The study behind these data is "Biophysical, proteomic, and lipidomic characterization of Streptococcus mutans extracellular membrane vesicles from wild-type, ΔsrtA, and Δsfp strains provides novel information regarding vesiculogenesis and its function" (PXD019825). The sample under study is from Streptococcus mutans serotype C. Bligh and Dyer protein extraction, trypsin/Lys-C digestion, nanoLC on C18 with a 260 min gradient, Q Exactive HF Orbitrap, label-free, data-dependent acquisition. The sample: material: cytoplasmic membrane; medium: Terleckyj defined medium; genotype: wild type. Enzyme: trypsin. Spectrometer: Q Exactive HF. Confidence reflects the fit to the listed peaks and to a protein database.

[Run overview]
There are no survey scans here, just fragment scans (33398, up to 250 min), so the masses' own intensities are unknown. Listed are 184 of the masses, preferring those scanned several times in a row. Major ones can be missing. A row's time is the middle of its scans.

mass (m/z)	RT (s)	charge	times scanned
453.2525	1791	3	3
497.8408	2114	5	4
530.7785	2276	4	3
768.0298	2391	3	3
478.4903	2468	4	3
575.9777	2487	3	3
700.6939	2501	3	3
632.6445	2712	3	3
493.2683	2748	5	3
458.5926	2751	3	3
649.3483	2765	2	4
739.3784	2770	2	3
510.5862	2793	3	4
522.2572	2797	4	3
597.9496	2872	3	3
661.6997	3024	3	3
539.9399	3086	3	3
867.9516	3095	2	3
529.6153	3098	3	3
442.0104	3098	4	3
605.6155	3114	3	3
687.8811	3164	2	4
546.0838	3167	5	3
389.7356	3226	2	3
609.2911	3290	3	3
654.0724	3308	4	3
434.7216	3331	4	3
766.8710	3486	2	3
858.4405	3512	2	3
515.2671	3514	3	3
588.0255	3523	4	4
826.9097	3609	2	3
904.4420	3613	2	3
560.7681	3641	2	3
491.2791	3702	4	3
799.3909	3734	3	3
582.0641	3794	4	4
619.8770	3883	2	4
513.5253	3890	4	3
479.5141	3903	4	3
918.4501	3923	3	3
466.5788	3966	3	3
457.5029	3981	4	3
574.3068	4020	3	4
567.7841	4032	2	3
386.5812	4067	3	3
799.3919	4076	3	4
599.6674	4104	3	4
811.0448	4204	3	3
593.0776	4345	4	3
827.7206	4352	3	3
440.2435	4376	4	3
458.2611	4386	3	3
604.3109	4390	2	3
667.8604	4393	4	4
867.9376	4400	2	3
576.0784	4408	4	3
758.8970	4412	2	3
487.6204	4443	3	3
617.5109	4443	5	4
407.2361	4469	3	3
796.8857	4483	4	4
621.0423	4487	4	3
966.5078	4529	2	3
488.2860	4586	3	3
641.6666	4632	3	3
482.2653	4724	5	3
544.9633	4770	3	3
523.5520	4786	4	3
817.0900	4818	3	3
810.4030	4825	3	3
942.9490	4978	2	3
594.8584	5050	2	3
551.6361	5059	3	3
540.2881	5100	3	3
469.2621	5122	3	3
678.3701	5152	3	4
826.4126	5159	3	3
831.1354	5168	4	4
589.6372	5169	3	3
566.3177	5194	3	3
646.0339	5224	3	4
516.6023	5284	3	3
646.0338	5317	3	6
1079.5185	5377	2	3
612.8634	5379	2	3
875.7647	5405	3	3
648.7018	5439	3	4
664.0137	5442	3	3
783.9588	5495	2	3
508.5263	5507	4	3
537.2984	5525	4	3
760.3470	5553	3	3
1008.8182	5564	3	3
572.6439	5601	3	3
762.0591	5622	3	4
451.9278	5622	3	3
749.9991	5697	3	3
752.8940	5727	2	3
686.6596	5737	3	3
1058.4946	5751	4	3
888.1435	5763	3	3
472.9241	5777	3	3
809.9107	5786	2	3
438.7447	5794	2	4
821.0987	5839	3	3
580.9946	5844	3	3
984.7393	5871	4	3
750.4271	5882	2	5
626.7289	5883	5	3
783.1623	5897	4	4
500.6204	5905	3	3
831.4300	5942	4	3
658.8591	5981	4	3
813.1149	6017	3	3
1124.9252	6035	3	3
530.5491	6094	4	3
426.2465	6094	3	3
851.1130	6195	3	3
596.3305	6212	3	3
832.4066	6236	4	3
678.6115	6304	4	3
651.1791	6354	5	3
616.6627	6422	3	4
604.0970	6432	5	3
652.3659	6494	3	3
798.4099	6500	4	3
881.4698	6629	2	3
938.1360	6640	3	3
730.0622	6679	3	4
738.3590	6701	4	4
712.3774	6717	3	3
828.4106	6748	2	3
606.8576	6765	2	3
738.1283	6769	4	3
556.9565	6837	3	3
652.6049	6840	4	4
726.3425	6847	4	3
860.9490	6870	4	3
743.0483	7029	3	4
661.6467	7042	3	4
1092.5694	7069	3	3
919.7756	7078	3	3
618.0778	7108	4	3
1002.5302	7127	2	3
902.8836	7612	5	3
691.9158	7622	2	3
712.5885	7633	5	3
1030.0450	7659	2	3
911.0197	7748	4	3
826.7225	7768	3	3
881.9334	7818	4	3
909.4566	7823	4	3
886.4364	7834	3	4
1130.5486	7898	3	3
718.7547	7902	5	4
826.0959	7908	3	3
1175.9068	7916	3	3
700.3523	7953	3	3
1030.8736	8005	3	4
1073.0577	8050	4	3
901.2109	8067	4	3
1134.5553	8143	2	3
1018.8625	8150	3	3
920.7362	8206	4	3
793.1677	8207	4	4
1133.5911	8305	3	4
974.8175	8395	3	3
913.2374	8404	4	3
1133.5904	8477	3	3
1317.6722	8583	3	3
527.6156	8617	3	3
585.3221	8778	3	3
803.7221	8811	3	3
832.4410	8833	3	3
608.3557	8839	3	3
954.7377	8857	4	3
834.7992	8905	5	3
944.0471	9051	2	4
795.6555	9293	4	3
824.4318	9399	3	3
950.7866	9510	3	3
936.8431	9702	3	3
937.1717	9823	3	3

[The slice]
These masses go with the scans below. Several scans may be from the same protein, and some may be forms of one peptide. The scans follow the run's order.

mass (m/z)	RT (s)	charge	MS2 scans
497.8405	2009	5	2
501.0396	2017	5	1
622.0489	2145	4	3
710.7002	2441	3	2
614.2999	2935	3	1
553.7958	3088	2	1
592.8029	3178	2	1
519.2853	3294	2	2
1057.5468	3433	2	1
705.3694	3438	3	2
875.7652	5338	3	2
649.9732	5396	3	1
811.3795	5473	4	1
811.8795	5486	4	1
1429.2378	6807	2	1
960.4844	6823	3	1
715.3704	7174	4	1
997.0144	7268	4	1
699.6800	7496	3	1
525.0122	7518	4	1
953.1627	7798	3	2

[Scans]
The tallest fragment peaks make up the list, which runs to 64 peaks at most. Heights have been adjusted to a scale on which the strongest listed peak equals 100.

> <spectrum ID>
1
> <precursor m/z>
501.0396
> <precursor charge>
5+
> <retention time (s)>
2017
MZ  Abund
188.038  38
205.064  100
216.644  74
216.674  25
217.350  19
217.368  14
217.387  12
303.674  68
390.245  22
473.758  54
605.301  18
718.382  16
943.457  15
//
Sequence: GM(ox)VPSGASTGEHEAVELRDGDKSR - 60%
From: Enolase (eno, Q8DTS9), if the peptide is right
What each peak is: b2 (205.06); y3 (390.25); y8++ (473.76); y17++ (943.46)

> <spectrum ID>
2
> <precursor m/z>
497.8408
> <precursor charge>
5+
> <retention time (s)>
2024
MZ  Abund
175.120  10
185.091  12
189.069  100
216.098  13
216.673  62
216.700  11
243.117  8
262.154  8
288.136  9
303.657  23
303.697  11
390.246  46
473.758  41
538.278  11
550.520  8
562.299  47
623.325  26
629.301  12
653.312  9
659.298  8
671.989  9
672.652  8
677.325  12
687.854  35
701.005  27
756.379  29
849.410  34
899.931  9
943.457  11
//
Sequence: GMVPSGASTGEHEAVELRDGDKSR - 99%
From: Enolase (eno, Q8DTS9)
What each peak is: y1 (175.12); internal-PS (185.09); b2 (189.07); internal-SGA (216.10); y2 (262.15); b3 (288.14); y3 (390.25); y8++ (473.76); y9++ (538.28); y5 (562.30); y11++ (623.33); y17+++ (629.30); y6-H2O (659.30); y19+++ (671.99); y6 (677.33); y12++ (687.85); y20+++ (701.01); y13++ (756.38); y15++ (849.41); y16++ (899.93); y17++ (943.46)

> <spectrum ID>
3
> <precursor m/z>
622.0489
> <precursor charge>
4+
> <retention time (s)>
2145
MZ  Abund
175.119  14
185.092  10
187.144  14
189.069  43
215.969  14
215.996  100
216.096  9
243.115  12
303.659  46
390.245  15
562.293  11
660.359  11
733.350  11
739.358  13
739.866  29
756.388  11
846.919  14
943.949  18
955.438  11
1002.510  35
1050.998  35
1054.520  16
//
Same neutral mass as scan 2, at another charge, but 2 min later. Shared peaks include scan 2's b2, y1, y3 and y5.
Sequence: GMVPSGASTGEHEAVELRDGDKSR - 90%
From: Enolase (eno, Q8DTS9)
What each peak is: y1 (175.12); b2 (189.07); internal-SGA (216.10); y3 (390.25); y5 (562.29); y21+++ (733.35); y20++ (1051.00)

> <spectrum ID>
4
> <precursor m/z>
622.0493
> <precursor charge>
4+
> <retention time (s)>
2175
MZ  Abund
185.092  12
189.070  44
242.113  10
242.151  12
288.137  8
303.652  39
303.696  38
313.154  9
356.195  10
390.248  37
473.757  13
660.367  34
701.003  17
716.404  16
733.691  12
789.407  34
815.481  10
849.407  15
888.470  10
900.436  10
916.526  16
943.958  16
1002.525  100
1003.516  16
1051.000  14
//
The same neutral mass as scan 2, in a different charge state, but 3 min later. Recurring here: scan 2's b2, b3, y3, y8++, y15++ and y20+++.
Sequence: GMVPSGASTGEHEAVELRDGDKSR - 90%
From: Enolase (eno, Q8DTS9)
What each peak is: b2 (189.07); internal-PSG (242.11); b3 (288.14); internal-PSGA (313.15); y3 (390.25); y8++ (473.76); y20+++ (701.00); y15++ (849.41); y20++ (1051.00)
Probable co-eluting peptide: IQNVEGVEVTR/2 at m/z 622.34, with b2 (242.15); b3 (356.20); y6 (660.37); y7 (789.41); y9 (1002.53)

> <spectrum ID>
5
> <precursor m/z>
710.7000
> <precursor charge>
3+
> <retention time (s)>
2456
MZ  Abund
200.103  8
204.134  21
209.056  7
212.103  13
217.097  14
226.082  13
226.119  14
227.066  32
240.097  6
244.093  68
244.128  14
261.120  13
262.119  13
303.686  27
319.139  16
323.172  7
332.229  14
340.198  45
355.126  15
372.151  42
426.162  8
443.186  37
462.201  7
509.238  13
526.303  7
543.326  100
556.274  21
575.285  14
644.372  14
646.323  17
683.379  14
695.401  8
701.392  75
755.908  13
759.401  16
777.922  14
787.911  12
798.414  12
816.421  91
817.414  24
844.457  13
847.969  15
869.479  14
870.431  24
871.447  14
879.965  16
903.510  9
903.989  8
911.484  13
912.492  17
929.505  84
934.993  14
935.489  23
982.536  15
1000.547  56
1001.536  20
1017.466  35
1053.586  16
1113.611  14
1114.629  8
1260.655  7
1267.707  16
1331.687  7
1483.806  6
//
Sequence: DQQAIDKAM(ox)IALDGTPNKGK - 99%
From: Enolase (eno, Q8DTS9)
What each peak is: internal-QA (200.10); y2 (204.13); internal-PN (212.10); b2-H2O (226.08); b2-NH3 (227.07); b2 (244.09); internal-DK (244.13); y3 (332.23); internal-PNK (340.20); b3-NH3 (355.13); b3 (372.15); b4-NH3 (426.16); b4 (443.19); internal-DKAM(ox) (462.20); b9++ (509.24); y5-NH3 (526.30); y5 (543.33); b5 (556.27); y6 (644.37); y7-H2O (683.38); y7 (701.39); y15++ (787.91); y8-H2O (798.41); y8 (816.42); y16++ (844.46); b8 (870.43); y17++ (879.97); y9-H2O (911.48); y9 (929.51); y18-H2O++ (934.99); y18-NH3++ (935.49); y10-H2O (982.54); y10 (1000.55); b9 (1017.47); y11 (1113.61); y12 (1260.66); y13-CH4SO (1267.71); y13 (1331.69)

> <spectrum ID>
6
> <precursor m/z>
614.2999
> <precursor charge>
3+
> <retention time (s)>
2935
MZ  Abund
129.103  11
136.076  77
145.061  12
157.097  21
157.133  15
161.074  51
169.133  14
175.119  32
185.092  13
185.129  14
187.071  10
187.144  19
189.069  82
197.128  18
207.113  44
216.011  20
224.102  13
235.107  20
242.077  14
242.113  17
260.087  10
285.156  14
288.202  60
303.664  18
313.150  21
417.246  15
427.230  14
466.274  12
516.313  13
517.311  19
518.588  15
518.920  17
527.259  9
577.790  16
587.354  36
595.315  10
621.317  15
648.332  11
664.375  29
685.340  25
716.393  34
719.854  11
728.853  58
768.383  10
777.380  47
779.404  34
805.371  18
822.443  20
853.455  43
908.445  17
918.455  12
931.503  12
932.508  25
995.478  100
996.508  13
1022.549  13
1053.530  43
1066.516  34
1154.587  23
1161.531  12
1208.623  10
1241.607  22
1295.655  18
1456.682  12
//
Against scan 3, this peptide measures about 644.29 Da lighter. Recurring here: that scan's b2 and y1. Moved by the same mass, divided by the ion's charge: that scan's y20++ to 728.85 (y14++ here), y21+++ to 518.59 (y15+++ here).
Sequence: GMVPSGASTGE(me)HEAVELR - 90%
From: Enolase (eno, Q8DTS9)
What each peak is: internal-SG (145.06); internal-PS-CO (157.10); a2 (161.07); internal-VP-CO (169.13); y1 (175.12); internal-PS (185.09); b2 (189.07); internal-VP (197.13); internal-PSG-H2O (224.10); internal-PSG (242.11); y2 (288.20); internal-PSGA (313.15); y3 (417.25); y7++ (427.23); y4 (516.31); y15+++ (518.59); y15+++ 13C (518.92); y10++ (577.79); y5 (587.35); y11++ (621.32); y13++ (685.34); y6 (716.39); y14-H2O++ (719.85); y14++ (728.85); y15-H2O++ (768.38); y15++ (777.38); y7 (853.46); y8 (996.51); y9 (1053.53); y10 (1154.59); y11 (1241.61)

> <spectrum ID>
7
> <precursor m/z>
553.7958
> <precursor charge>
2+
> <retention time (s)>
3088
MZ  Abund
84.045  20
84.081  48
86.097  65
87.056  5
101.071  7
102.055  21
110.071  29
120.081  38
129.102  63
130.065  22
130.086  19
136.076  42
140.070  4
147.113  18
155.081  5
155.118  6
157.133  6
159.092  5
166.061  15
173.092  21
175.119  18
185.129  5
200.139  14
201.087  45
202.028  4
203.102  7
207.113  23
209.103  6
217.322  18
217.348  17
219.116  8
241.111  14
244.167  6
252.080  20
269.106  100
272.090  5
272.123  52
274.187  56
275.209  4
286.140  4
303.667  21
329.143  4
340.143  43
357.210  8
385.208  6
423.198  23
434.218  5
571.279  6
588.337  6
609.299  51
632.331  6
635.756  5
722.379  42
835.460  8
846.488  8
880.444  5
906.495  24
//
Sequence: AEALIGYDVR - 99%
From: Enolase (eno, Q8DTS9)
What each peak is: immonium E-H2O (84.05); immonium L/I (86.10); immonium E (102.06); immonium Y (136.08); a2 (173.09); y1 (175.12); b2 (201.09); b3 (272.12); y2 (274.19); a4 (357.21); b4 (385.21); y5 (609.30); y6 (722.38); y7 (835.46); y8 (906.50)

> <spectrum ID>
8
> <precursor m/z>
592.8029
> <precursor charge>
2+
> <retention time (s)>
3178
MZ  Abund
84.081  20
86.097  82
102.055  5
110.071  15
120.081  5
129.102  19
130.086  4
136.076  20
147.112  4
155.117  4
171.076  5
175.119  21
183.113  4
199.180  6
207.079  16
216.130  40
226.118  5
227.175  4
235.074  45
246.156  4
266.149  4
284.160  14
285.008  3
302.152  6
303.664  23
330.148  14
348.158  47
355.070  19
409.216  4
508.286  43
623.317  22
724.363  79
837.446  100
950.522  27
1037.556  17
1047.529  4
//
Sequence: M(ox)SIITDVYAR - 99%
From: Enolase (eno, Q8DTS9)
What each peak is: immonium L/I (86.10); immonium Y (136.08); b2-CH4SO (171.08); y1 (175.12); internal-II-CO (199.18); a2 (207.08); internal-II (227.18); b2 (235.07); y2 (246.16); b3-CH4SO (284.16); b3-H2O (330.15); b3 (348.16); y3 (409.22); y4 (508.29); y5 (623.32); y6 (724.36); y7 (837.45); y8 (950.52); y9 (1037.56)

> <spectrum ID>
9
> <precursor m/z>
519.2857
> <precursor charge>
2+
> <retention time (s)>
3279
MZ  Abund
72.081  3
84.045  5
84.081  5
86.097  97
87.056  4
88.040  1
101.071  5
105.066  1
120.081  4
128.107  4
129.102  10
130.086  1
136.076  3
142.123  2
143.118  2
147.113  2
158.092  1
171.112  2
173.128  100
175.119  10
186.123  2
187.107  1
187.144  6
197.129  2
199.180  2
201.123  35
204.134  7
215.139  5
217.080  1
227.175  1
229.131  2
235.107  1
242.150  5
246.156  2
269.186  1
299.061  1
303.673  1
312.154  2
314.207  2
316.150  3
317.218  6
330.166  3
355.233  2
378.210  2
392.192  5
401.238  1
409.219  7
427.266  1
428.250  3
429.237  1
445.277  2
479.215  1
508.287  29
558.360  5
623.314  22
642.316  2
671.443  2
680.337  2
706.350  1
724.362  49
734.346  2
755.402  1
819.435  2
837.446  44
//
Compared with scan 8, this peptide measures about 147.03 Da lighter. Shared peaks include that scan's y1, y2, y3, y4, y5, y6 and y7. Moved by the same mass: scan 8's b3 to 201.12 (b2 here).
Sequence: SIITDVYAR - 99%
From: Enolase (eno, Q8DTS9)
What each peak is: immonium V (72.08); immonium L/I (86.10); immonium D (88.04); immonium Y (136.08); y1-NH3 (158.09); a2 (173.13); y1 (175.12); internal-IT-CO (187.14); internal-IT-H2O (197.13); internal-II-CO (199.18); b2 (201.12); internal-IT (215.14); internal-TD (217.08); internal-II (227.18); y2-NH3 (229.13); internal-YA (235.11); y2 (246.16); internal-ITD-H2O (312.15); b3 (314.21); internal-TDV (316.15); internal-ITD (330.17); y3-NH3 (392.19); y3 (409.22); internal-ITDV (429.24); internal-TDVY (479.22); y4 (508.29); y5 (623.31); y6-H2O (706.35); y6 (724.36); y7-H2O (819.44); y7 (837.45)
Probable co-eluting peptide: LGLKNNDQILQIGK/3 at m/z 518.64, with y1 (147.11); b2 (171.11); y2 (204.13); y3 (317.22); y4 (445.28); y5 (558.36); y6 (671.44); b7 (755.40)

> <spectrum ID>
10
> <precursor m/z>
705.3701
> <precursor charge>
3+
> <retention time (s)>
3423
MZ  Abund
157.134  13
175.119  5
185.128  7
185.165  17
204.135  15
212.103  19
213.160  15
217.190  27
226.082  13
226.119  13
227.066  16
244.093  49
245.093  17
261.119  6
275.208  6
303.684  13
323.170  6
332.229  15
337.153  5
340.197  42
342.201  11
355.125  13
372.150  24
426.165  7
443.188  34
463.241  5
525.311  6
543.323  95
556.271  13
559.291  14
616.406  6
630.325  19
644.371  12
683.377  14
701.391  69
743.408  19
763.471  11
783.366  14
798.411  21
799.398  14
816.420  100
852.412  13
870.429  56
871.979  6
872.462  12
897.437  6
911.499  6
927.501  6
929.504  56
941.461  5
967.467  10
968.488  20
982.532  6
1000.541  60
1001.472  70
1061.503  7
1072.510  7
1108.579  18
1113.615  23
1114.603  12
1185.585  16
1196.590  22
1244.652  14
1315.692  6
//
Against scan 5, the neutral mass is about 15.99 Da lighter. Recurring here: scan 5's y3, y5, y6, y7, y8, y9, y10 and y11. Shifted by that mass, divided by the ion's charge: that scan's b9 to 1001.47, y12 to 1244.65, y13 to 1315.69, y17++ to 871.98.
Sequence: DQQAIDKAMIALDGTPNKGK - 99%
From: Enolase (eno, Q8DTS9)
What each peak is: internal-AI-CO (157.13); internal-AI (185.13); y2 (204.14); internal-PN (212.10); b2-H2O (226.08); b2-NH3 (227.07); b2 (244.09); y3 (332.23); internal-PNK (340.20); b3-NH3 (355.13); b3 (372.15); b4-NH3 (426.17); b4 (443.19); y5 (543.32); b5 (556.27); y6 (644.37); y7-H2O (683.38); y7 (701.39); y8-H2O (798.41); b7 (799.40); y8 (816.42); b8-H2O (852.41); b8 (870.43); y17++ (871.98); y9-H2O (911.50); y18-NH3++ (927.50); y9 (929.50); y10-H2O (982.53); y10 (1000.54); b9 (1001.47); y11 (1113.62); b11 (1185.59); y12 (1244.65); y13 (1315.69)

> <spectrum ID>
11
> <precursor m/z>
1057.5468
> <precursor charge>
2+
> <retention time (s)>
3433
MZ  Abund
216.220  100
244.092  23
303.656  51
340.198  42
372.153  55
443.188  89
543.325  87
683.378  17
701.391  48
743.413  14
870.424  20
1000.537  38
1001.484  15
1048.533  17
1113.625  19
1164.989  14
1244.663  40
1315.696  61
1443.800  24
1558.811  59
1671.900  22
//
The same neutral mass as scan 10, in a different charge state and at about the same time. Shared peaks include scan 10's b8, b9, y5, y7, y10, y11, y12 and y13.
Sequence: DQQAIDKAMIALDGTPNKGK - 99%
From: Enolase (eno, Q8DTS9)
What each peak is: b2 (244.09); internal-PNK (340.20); b3 (372.15); b4 (443.19); y5 (543.33); y7-H2O (683.38); y7 (701.39); b8 (870.42); y10 (1000.54); b9 (1001.48); precursor-H2O++ (1048.53); y11 (1113.63); y12 (1244.66); y13 (1315.70); y14 (1443.80); y15 (1558.81); y16 (1671.90)

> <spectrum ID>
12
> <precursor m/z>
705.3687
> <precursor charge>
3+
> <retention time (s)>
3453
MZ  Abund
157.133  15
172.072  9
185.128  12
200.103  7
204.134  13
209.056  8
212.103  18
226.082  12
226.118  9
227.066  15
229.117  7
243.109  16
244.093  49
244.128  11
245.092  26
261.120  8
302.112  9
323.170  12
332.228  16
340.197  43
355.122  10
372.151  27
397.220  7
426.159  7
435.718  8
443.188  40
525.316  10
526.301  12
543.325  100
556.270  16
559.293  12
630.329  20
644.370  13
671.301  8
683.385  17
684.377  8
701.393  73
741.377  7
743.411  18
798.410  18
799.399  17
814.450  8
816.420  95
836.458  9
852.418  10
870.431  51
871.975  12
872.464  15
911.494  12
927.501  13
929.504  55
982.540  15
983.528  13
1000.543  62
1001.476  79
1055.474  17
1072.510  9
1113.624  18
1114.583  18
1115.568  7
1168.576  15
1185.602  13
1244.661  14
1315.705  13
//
The same precursor as scan 10. Shared peaks include scan 10's y7, y8, y9, y10, y11, y12, y13 and y17++.
Sequence: DQQAIDKAMIALDGTPNKGK - 99%
From: Enolase (eno, Q8DTS9)
What each peak is: internal-AI-CO (157.13); internal-AI (185.13); internal-QA (200.10); y2 (204.13); internal-PN (212.10); b2-H2O (226.08); b2-NH3 (227.07); internal-ID (229.12); b2 (244.09); internal-DK (244.13); y3 (332.23); internal-PNK (340.20); b3-NH3 (355.12); b3 (372.15); internal-PNKG (397.22); b4-NH3 (426.16); b8++ (435.72); b4 (443.19); y5-NH3 (526.30); y5 (543.33); b5 (556.27); y6 (644.37); b6 (671.30); y7-H2O (683.39); y7 (701.39); y8-H2O (798.41); b7 (799.40); y8 (816.42); y16++ (836.46); b8-H2O (852.42); b8 (870.43); y17++ (871.98); y9-H2O (911.49); y18-NH3++ (927.50); y9 (929.50); y10-H2O (982.54); y10 (1000.54); b9 (1001.48); y11 (1113.62); b11-NH3 (1168.58); b11 (1185.60); y12 (1244.66); y13 (1315.71)

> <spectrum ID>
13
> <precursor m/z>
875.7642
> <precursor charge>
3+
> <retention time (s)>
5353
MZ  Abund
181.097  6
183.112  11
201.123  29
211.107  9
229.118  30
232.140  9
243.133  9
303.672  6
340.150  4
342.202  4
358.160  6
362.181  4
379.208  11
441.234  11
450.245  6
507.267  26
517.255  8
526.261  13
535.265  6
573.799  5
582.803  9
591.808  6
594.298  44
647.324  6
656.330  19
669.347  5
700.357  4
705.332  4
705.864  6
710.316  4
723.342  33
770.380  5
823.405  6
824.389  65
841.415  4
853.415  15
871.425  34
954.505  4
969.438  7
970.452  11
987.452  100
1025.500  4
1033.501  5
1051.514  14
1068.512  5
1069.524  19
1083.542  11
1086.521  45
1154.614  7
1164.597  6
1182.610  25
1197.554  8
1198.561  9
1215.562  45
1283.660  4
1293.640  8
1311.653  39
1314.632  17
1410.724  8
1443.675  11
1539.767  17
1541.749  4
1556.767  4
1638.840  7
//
Sequence: EVLDSRGNPTLEVEVYTESGAFGR - 99%
From: Enolase (eno, Q8DTS9)
What each peak is: a2 (201.12); b2-H2O (211.11); b2 (229.12); y2 (232.14); internal-LE (243.13); internal-EVE-H2O (340.15); b3 (342.20); internal-EVE (358.16); y3 (379.21); internal-PTLE (441.23); y4 (450.25); y5 (507.27); b10++ (535.27); b11-H2O++ (582.80); b11++ (591.81); y6 (594.30); b12-H2O++ (647.32); b12++ (656.33); internal-PTLEVE (669.35); b6 (700.36); y7-H2O (705.33); b13++ (705.86); y7 (723.34); b14++ (770.38); y8 (824.39); b8-H2O (853.42); b8 (871.43); y9-H2O (969.44); y9 (987.45); b10-H2O (1051.51); y10-H2O (1068.51); b10 (1069.52); y10 (1086.52); a11 (1154.61); b11-H2O (1164.60); b11 (1182.61); y11 (1215.56); a12 (1283.66); b12-H2O (1293.64); b12 (1311.65); y12 (1314.63); b13 (1410.72); y13 (1443.68); b14 (1539.77); y14 (1556.77); b15 (1638.84)

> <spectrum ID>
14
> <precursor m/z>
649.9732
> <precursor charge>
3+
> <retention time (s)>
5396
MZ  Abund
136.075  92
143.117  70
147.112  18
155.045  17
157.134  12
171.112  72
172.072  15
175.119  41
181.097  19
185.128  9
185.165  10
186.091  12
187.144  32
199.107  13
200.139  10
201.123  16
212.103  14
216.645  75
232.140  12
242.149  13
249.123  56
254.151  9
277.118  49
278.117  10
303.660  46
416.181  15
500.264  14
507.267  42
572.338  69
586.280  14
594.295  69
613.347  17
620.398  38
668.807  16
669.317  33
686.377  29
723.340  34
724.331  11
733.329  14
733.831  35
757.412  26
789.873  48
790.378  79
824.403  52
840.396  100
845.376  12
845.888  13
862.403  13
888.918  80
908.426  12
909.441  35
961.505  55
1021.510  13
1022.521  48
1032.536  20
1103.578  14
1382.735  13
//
Relative to scan 13, this peptide measures about 677.37 Da lighter. Shared peaks include that scan's y2, y5, y6 and y7. Moved by the same mass: that scan's b14 to 862.40 (b8 here).
Sequence: GNPTLEVEVYTESGAFGR + a sodium ion in place of a proton (+21.982 Da) (site open) - 90%
From: Enolase (eno, Q8DTS9)
What each peak is: immonium Y (136.08); b2-NH3 (155.05); b2 (172.07); y1 (175.12); y2 (232.14); y5 (507.27); y6 (594.30); y12++ (668.81); y7 (723.34); y13-H2O++ (724.33); y13++ (733.33); y14++ (789.87); y14++ 13C (790.38); y15++ (840.40); b8-NH3 (845.38); b8 (862.40); y16++ (888.92)

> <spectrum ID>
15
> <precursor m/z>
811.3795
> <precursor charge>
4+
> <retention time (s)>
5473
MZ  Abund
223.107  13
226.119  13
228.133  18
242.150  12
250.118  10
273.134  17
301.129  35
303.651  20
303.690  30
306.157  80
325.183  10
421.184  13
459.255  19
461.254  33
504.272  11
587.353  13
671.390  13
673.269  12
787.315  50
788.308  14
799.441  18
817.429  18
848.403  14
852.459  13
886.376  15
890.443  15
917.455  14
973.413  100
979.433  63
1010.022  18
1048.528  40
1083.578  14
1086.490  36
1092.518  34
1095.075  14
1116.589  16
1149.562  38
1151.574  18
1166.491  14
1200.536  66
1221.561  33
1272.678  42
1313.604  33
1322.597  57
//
Sequence: AFKNPLQLSYDTSGDEYLNLSVNHDDMR - 90%
From: YfhO family protein (IGS65_006975, A0AAX1K128)
What each peak is: y2 (306.16); internal-NPL (325.18); y3 (421.18); b4 (461.25); b6 (671.39); y5 (673.27); y6 (787.32); b7 (799.44); y7 (886.38); y8 (973.41); y9 (1086.49); y10 (1200.54); y11 (1313.60)

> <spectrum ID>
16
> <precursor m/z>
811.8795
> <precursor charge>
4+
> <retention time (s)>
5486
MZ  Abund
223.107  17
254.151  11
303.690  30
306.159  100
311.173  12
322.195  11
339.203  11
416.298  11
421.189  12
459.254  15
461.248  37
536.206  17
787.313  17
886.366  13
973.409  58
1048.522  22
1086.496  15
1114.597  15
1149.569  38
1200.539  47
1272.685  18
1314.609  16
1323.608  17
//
Sequence: AFKNPLQLSYDTSGDEYLNLSVNHDDMR at M+2 - 50%; or AFKNPLQ(deam)LSYDTSGDEYLNLSVNHDDMR at M+1 - 20%; or AFKNPLQLSYDTSGDEYLN(deam)LSVNHDDMR at M+1 - 15%; or AFKN(deam)PLQLSYDTSGDEYLNLSVNHDDMR at M+1 - 5%
The extra dalton could be deamidation or an isotope peak.
From: YfhO family protein (IGS65_006975, A0AAX1K128)
What each peak is for the leading candidate: y2 (306.16); internal-PLQ (339.20); y3 (421.19); b4 (461.25); y4 (536.21); y6 (787.31); y8 (973.41); y9 (1086.50); y10 (1200.54)

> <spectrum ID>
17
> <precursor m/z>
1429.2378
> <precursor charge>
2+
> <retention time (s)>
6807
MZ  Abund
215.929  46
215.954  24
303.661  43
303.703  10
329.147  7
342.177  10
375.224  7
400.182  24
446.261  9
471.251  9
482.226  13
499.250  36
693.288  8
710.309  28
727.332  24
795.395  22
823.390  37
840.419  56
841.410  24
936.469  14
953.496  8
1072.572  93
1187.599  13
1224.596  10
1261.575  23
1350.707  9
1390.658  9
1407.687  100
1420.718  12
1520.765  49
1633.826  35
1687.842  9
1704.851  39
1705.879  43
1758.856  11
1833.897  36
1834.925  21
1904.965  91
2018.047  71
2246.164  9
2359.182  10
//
Sequence: AVDNVNNIIAEALIGYDVRDQQAIDK - 90%
From: Enolase (eno, Q8DTS9)
What each peak is: internal-VDN (329.15); internal-NNI (342.18); y3 (375.22); b4 (400.18); y4 (446.26); a5 (471.25); b5-NH3 (482.23); b5 (499.25); b7-NH3 (710.31); b7 (727.33); b8-NH3 (823.39); b8 (840.42); b9-NH3 (936.47); b9 (953.50); y9 (1072.57); y10 (1187.60); y12-NH3 (1390.66); y12 (1407.69); precursor-NH3++ (1420.72); y13 (1520.77); y17 (1904.97); y18 (2018.05)

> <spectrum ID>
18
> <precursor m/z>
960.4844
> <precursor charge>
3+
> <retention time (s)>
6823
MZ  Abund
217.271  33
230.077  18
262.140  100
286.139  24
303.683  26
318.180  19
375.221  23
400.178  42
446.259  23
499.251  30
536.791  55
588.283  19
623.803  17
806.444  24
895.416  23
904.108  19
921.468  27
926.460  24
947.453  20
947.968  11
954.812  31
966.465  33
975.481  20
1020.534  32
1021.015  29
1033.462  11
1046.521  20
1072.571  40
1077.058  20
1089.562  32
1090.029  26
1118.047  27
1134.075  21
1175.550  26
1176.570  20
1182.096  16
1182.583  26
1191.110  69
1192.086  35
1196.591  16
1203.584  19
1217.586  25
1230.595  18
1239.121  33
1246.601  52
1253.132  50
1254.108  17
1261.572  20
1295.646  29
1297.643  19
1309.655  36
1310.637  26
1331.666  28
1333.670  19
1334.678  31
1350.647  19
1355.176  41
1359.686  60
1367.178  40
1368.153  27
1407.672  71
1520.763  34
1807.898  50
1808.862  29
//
Sequence: no reliable match

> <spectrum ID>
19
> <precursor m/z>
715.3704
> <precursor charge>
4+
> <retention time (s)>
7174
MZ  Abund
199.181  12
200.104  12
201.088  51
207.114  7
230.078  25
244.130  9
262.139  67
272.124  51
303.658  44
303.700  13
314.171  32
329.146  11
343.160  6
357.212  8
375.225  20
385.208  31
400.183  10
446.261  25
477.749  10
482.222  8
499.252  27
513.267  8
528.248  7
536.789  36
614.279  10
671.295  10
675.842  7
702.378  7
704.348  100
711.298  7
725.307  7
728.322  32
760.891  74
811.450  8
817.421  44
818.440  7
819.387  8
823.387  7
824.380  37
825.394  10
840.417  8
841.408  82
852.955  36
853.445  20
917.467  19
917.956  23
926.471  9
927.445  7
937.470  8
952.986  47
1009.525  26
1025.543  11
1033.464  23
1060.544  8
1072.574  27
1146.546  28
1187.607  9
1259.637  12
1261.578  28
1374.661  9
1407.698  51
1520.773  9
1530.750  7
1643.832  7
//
Relative to scan 17, the neutral mass is about 0.99 Da heavier. Recurring here: scan 17's b4, b5, y3, y4, y9, y10, y12 and y13. Shifted by that mass: scan 17's b7 to 728.32, b8 to 841.41.
Sequence: AVDNVN(deam)NIIAEALIGYDVRDQQAIDK - 85%; or AVDNVNN(deam)IIAEALIGYDVRDQQAIDK - 10%
Too few site-determining ions to place the modification firmly.
From: Enolase (eno, Q8DTS9)
What each peak is for the leading candidate: internal-QA (200.10); internal-AE (201.09); internal-DN (230.08); y2-H2O (244.13); y2 (262.14); internal-AEA (272.12); internal-IAE (314.17); internal-VDN (329.15); internal-N(deam)NI (343.16); y3-H2O (357.21); y3 (375.23); internal-IAEA (385.21); b4 (400.18); y4 (446.26); b5-NH3 (482.22); b5 (499.25); y9++ (536.79); b6 (614.28); y11++ (675.84); y6 (702.38); y12++ (704.35); b7-NH3 (711.30); b7 (728.32); y13++ (760.89); b8-H2O (823.39); b8-NH3 (824.38); b8 (841.41); y15++ (852.96); y16++ (917.47); b9-NH3 (937.47); y17++ (952.99); y18++ (1009.53); b10 (1025.54); y9 (1072.57); y10 (1187.61); y12 (1407.70); y13 (1520.77)

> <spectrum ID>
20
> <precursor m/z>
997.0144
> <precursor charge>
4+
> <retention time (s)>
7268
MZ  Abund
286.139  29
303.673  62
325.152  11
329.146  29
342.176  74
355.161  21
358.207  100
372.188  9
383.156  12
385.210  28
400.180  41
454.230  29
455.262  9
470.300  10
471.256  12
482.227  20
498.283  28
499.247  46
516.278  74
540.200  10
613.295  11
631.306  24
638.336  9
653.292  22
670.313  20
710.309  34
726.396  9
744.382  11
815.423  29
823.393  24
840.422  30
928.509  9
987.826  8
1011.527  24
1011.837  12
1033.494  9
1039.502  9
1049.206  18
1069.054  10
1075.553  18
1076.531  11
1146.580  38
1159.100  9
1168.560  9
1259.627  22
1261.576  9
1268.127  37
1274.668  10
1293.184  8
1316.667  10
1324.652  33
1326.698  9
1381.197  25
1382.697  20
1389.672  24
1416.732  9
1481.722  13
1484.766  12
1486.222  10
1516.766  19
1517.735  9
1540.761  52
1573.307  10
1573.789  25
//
Against scan 17, the neutral mass is about 1127.57 Da heavier. The peaks in common include that scan's b4, b5 and b8.
Sequence: AVDNVNNIIAEALIGYDVRDQQAIDKAM(ox)IALDGTPNK - 99%
From: Enolase (eno, Q8DTS9)
What each peak is: b3 (286.14); internal-VDN (329.15); internal-NNI (342.18); y3 (358.21); a4 (372.19); b4-NH3 (383.16); internal-IAEA (385.21); b4 (400.18); internal-NNII (455.26); a5 (471.26); b5-NH3 (482.23); b5 (499.25); y5 (516.28); b6 (613.30); y6 (631.31); b7-NH3 (710.31); y7 (744.38); y8 (815.42); b8-NH3 (823.39); b8 (840.42); y9 (928.51); y27+++ (987.83); y28+++ (1011.53); y29+++ (1049.21); y10 (1075.55); y11 (1146.58); y23-NH3++ (1259.63); y23++ (1268.13); y12 (1274.67); y24++ (1324.65); y25++ (1381.20); y26++ (1416.73); y14-H2O (1484.77); y28++ (1516.77); y29++ (1573.31)

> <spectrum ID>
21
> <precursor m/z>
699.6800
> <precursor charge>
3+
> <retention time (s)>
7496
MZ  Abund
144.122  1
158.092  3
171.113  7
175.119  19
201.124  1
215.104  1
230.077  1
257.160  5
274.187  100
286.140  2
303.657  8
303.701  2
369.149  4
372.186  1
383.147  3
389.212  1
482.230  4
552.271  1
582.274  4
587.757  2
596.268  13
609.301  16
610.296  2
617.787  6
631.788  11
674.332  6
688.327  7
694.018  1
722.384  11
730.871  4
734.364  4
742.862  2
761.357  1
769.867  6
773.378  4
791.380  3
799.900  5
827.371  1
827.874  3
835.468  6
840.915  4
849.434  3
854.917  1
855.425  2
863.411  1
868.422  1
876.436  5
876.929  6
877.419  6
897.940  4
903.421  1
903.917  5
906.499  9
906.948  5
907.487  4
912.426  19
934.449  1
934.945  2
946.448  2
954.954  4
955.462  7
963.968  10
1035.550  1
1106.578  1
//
Sequence: not identified

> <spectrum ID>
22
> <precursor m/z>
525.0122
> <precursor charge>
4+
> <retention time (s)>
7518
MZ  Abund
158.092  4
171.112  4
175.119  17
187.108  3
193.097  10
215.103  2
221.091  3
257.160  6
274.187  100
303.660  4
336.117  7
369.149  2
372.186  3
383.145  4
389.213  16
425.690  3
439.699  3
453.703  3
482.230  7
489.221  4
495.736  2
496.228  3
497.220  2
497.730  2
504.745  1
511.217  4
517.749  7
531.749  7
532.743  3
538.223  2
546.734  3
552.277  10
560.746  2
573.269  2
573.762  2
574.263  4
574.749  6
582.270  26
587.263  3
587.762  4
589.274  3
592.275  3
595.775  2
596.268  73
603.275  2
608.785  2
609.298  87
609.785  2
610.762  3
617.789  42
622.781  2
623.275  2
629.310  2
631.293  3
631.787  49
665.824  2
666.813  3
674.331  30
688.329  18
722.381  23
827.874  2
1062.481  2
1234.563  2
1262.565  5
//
Relative to scan 7, this peptide measures about 990.44 Da heavier. The peaks in common include that scan's y1, y2, y5 and y6. Moved by the same mass: that scan's b3 to 1262.57 (b12 here).
Sequence: AVDNVNNIIAEALIGYDVR with a calcium ion in place of two protons (+37.947 Da); the site is not settled - 90%
From: Enolase (eno, Q8DTS9)
What each peak is: y1-NH3 (158.09); b2 (171.11); y1 (175.12); internal-DV-CO (187.11); internal-GY-CO (193.10); internal-DV (215.10); internal-GY (221.09); y2-NH3 (257.16); y2 (274.19); internal-GYD (336.12); y3-NH3 (372.19); y3 (389.21); y4 (552.28); y5-NH3 (592.28); y5 (609.30); y6 (722.38); b10 (1062.48); a12 (1234.56); b12 (1262.57)

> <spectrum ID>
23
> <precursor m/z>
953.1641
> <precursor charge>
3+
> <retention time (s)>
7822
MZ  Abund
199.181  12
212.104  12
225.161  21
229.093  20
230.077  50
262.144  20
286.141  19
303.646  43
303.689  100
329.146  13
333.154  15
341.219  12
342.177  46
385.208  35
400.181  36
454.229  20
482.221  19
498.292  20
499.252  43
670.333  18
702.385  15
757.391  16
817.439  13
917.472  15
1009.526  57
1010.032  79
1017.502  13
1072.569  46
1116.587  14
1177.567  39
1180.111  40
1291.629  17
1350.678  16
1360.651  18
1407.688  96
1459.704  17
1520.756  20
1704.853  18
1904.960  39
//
Same neutral mass as scan 17, at another charge, but 17 min later. The peaks in common include that scan's b4, b5, y9, y12, y13 and y17.
Sequence: AVDNVNNIIAEALIGYDVRDQQAIDK - 99%
From: Enolase (eno, Q8DTS9)
What each peak is: internal-NN (229.09); internal-DN (230.08); y2 (262.14); b3 (286.14); internal-VDN (329.15); internal-NII (341.22); internal-NNI (342.18); internal-IAEA (385.21); b4 (400.18); b5-NH3 (482.22); b5 (499.25); y6 (702.39); y14++ (817.44); y16++ (917.47); y18++ (1009.53); y18++ 13C (1010.03); y9 (1072.57); y21++ (1180.11); y11 (1350.68); y12 (1407.69); y13 (1520.76); y17 (1904.96)

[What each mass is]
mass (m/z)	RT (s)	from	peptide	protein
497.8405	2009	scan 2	GMVPSGASTGEHEAVELRDGDKSR	eno
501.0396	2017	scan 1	GM(ox)VPSGASTGEHEAVELRDGDKSR (uncertain)	eno, if the peptide is right
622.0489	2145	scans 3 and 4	GMVPSGASTGEHEAVELRDGDKSR	eno
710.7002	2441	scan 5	DQQAIDKAM(ox)IALDGTPNKGK	eno
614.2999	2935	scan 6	GMVPSGASTGE(me)HEAVELR	eno
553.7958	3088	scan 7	AEALIGYDVR	eno
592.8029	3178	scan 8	M(ox)SIITDVYAR	eno
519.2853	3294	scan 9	SIITDVYAR	eno
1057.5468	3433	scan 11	DQQAIDKAMIALDGTPNKGK	eno
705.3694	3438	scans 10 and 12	DQQAIDKAMIALDGTPNKGK	eno
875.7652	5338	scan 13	EVLDSRGNPTLEVEVYTESGAFGR	eno
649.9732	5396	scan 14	GNPTLEVEVYTESGAFGR plus a sodium ion in place of a proton (+21.982 Da), site not determined	eno
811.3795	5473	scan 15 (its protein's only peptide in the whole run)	AFKNPLQLSYDTSGDEYLNLSVNHDDMR	YfhO family protein (A0AAX1K128) (rests on one peptide)
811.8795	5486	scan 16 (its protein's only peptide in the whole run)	AFKNPLQLSYDTSGDEYLNLSVNHDDMR at M+2 (uncertain)	YfhO family protein (A0AAX1K128) (rests on one peptide)
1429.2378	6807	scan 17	AVDNVNNIIAEALIGYDVRDQQAIDK	eno
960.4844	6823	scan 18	unassigned	-
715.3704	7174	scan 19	AVDNVN(deam)NIIAEALIGYDVRDQQAIDK (site uncertain)	eno
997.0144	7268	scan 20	AVDNVNNIIAEALIGYDVRDQQAIDKAM(ox)IALDGTPNK	eno
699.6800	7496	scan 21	unassigned	-
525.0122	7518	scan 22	AVDNVNNIIAEALIGYDVR and a calcium ion in place of two protons (+37.947 Da), position not fixed by the fragments	eno
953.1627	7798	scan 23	AVDNVNNIIAEALIGYDVRDQQAIDK	eno

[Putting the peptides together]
- Scans 2, 3, 4, 5, 6, 7, 8, 9, 10, 11, 12, 13, 14, 17, 19, 20, 22 and 23: 11 peptides of Enolase (eno, Q8DTS9). These scans cover residues 1-58 and 67-105 of its 432 residues. Scan 1 may belong here too.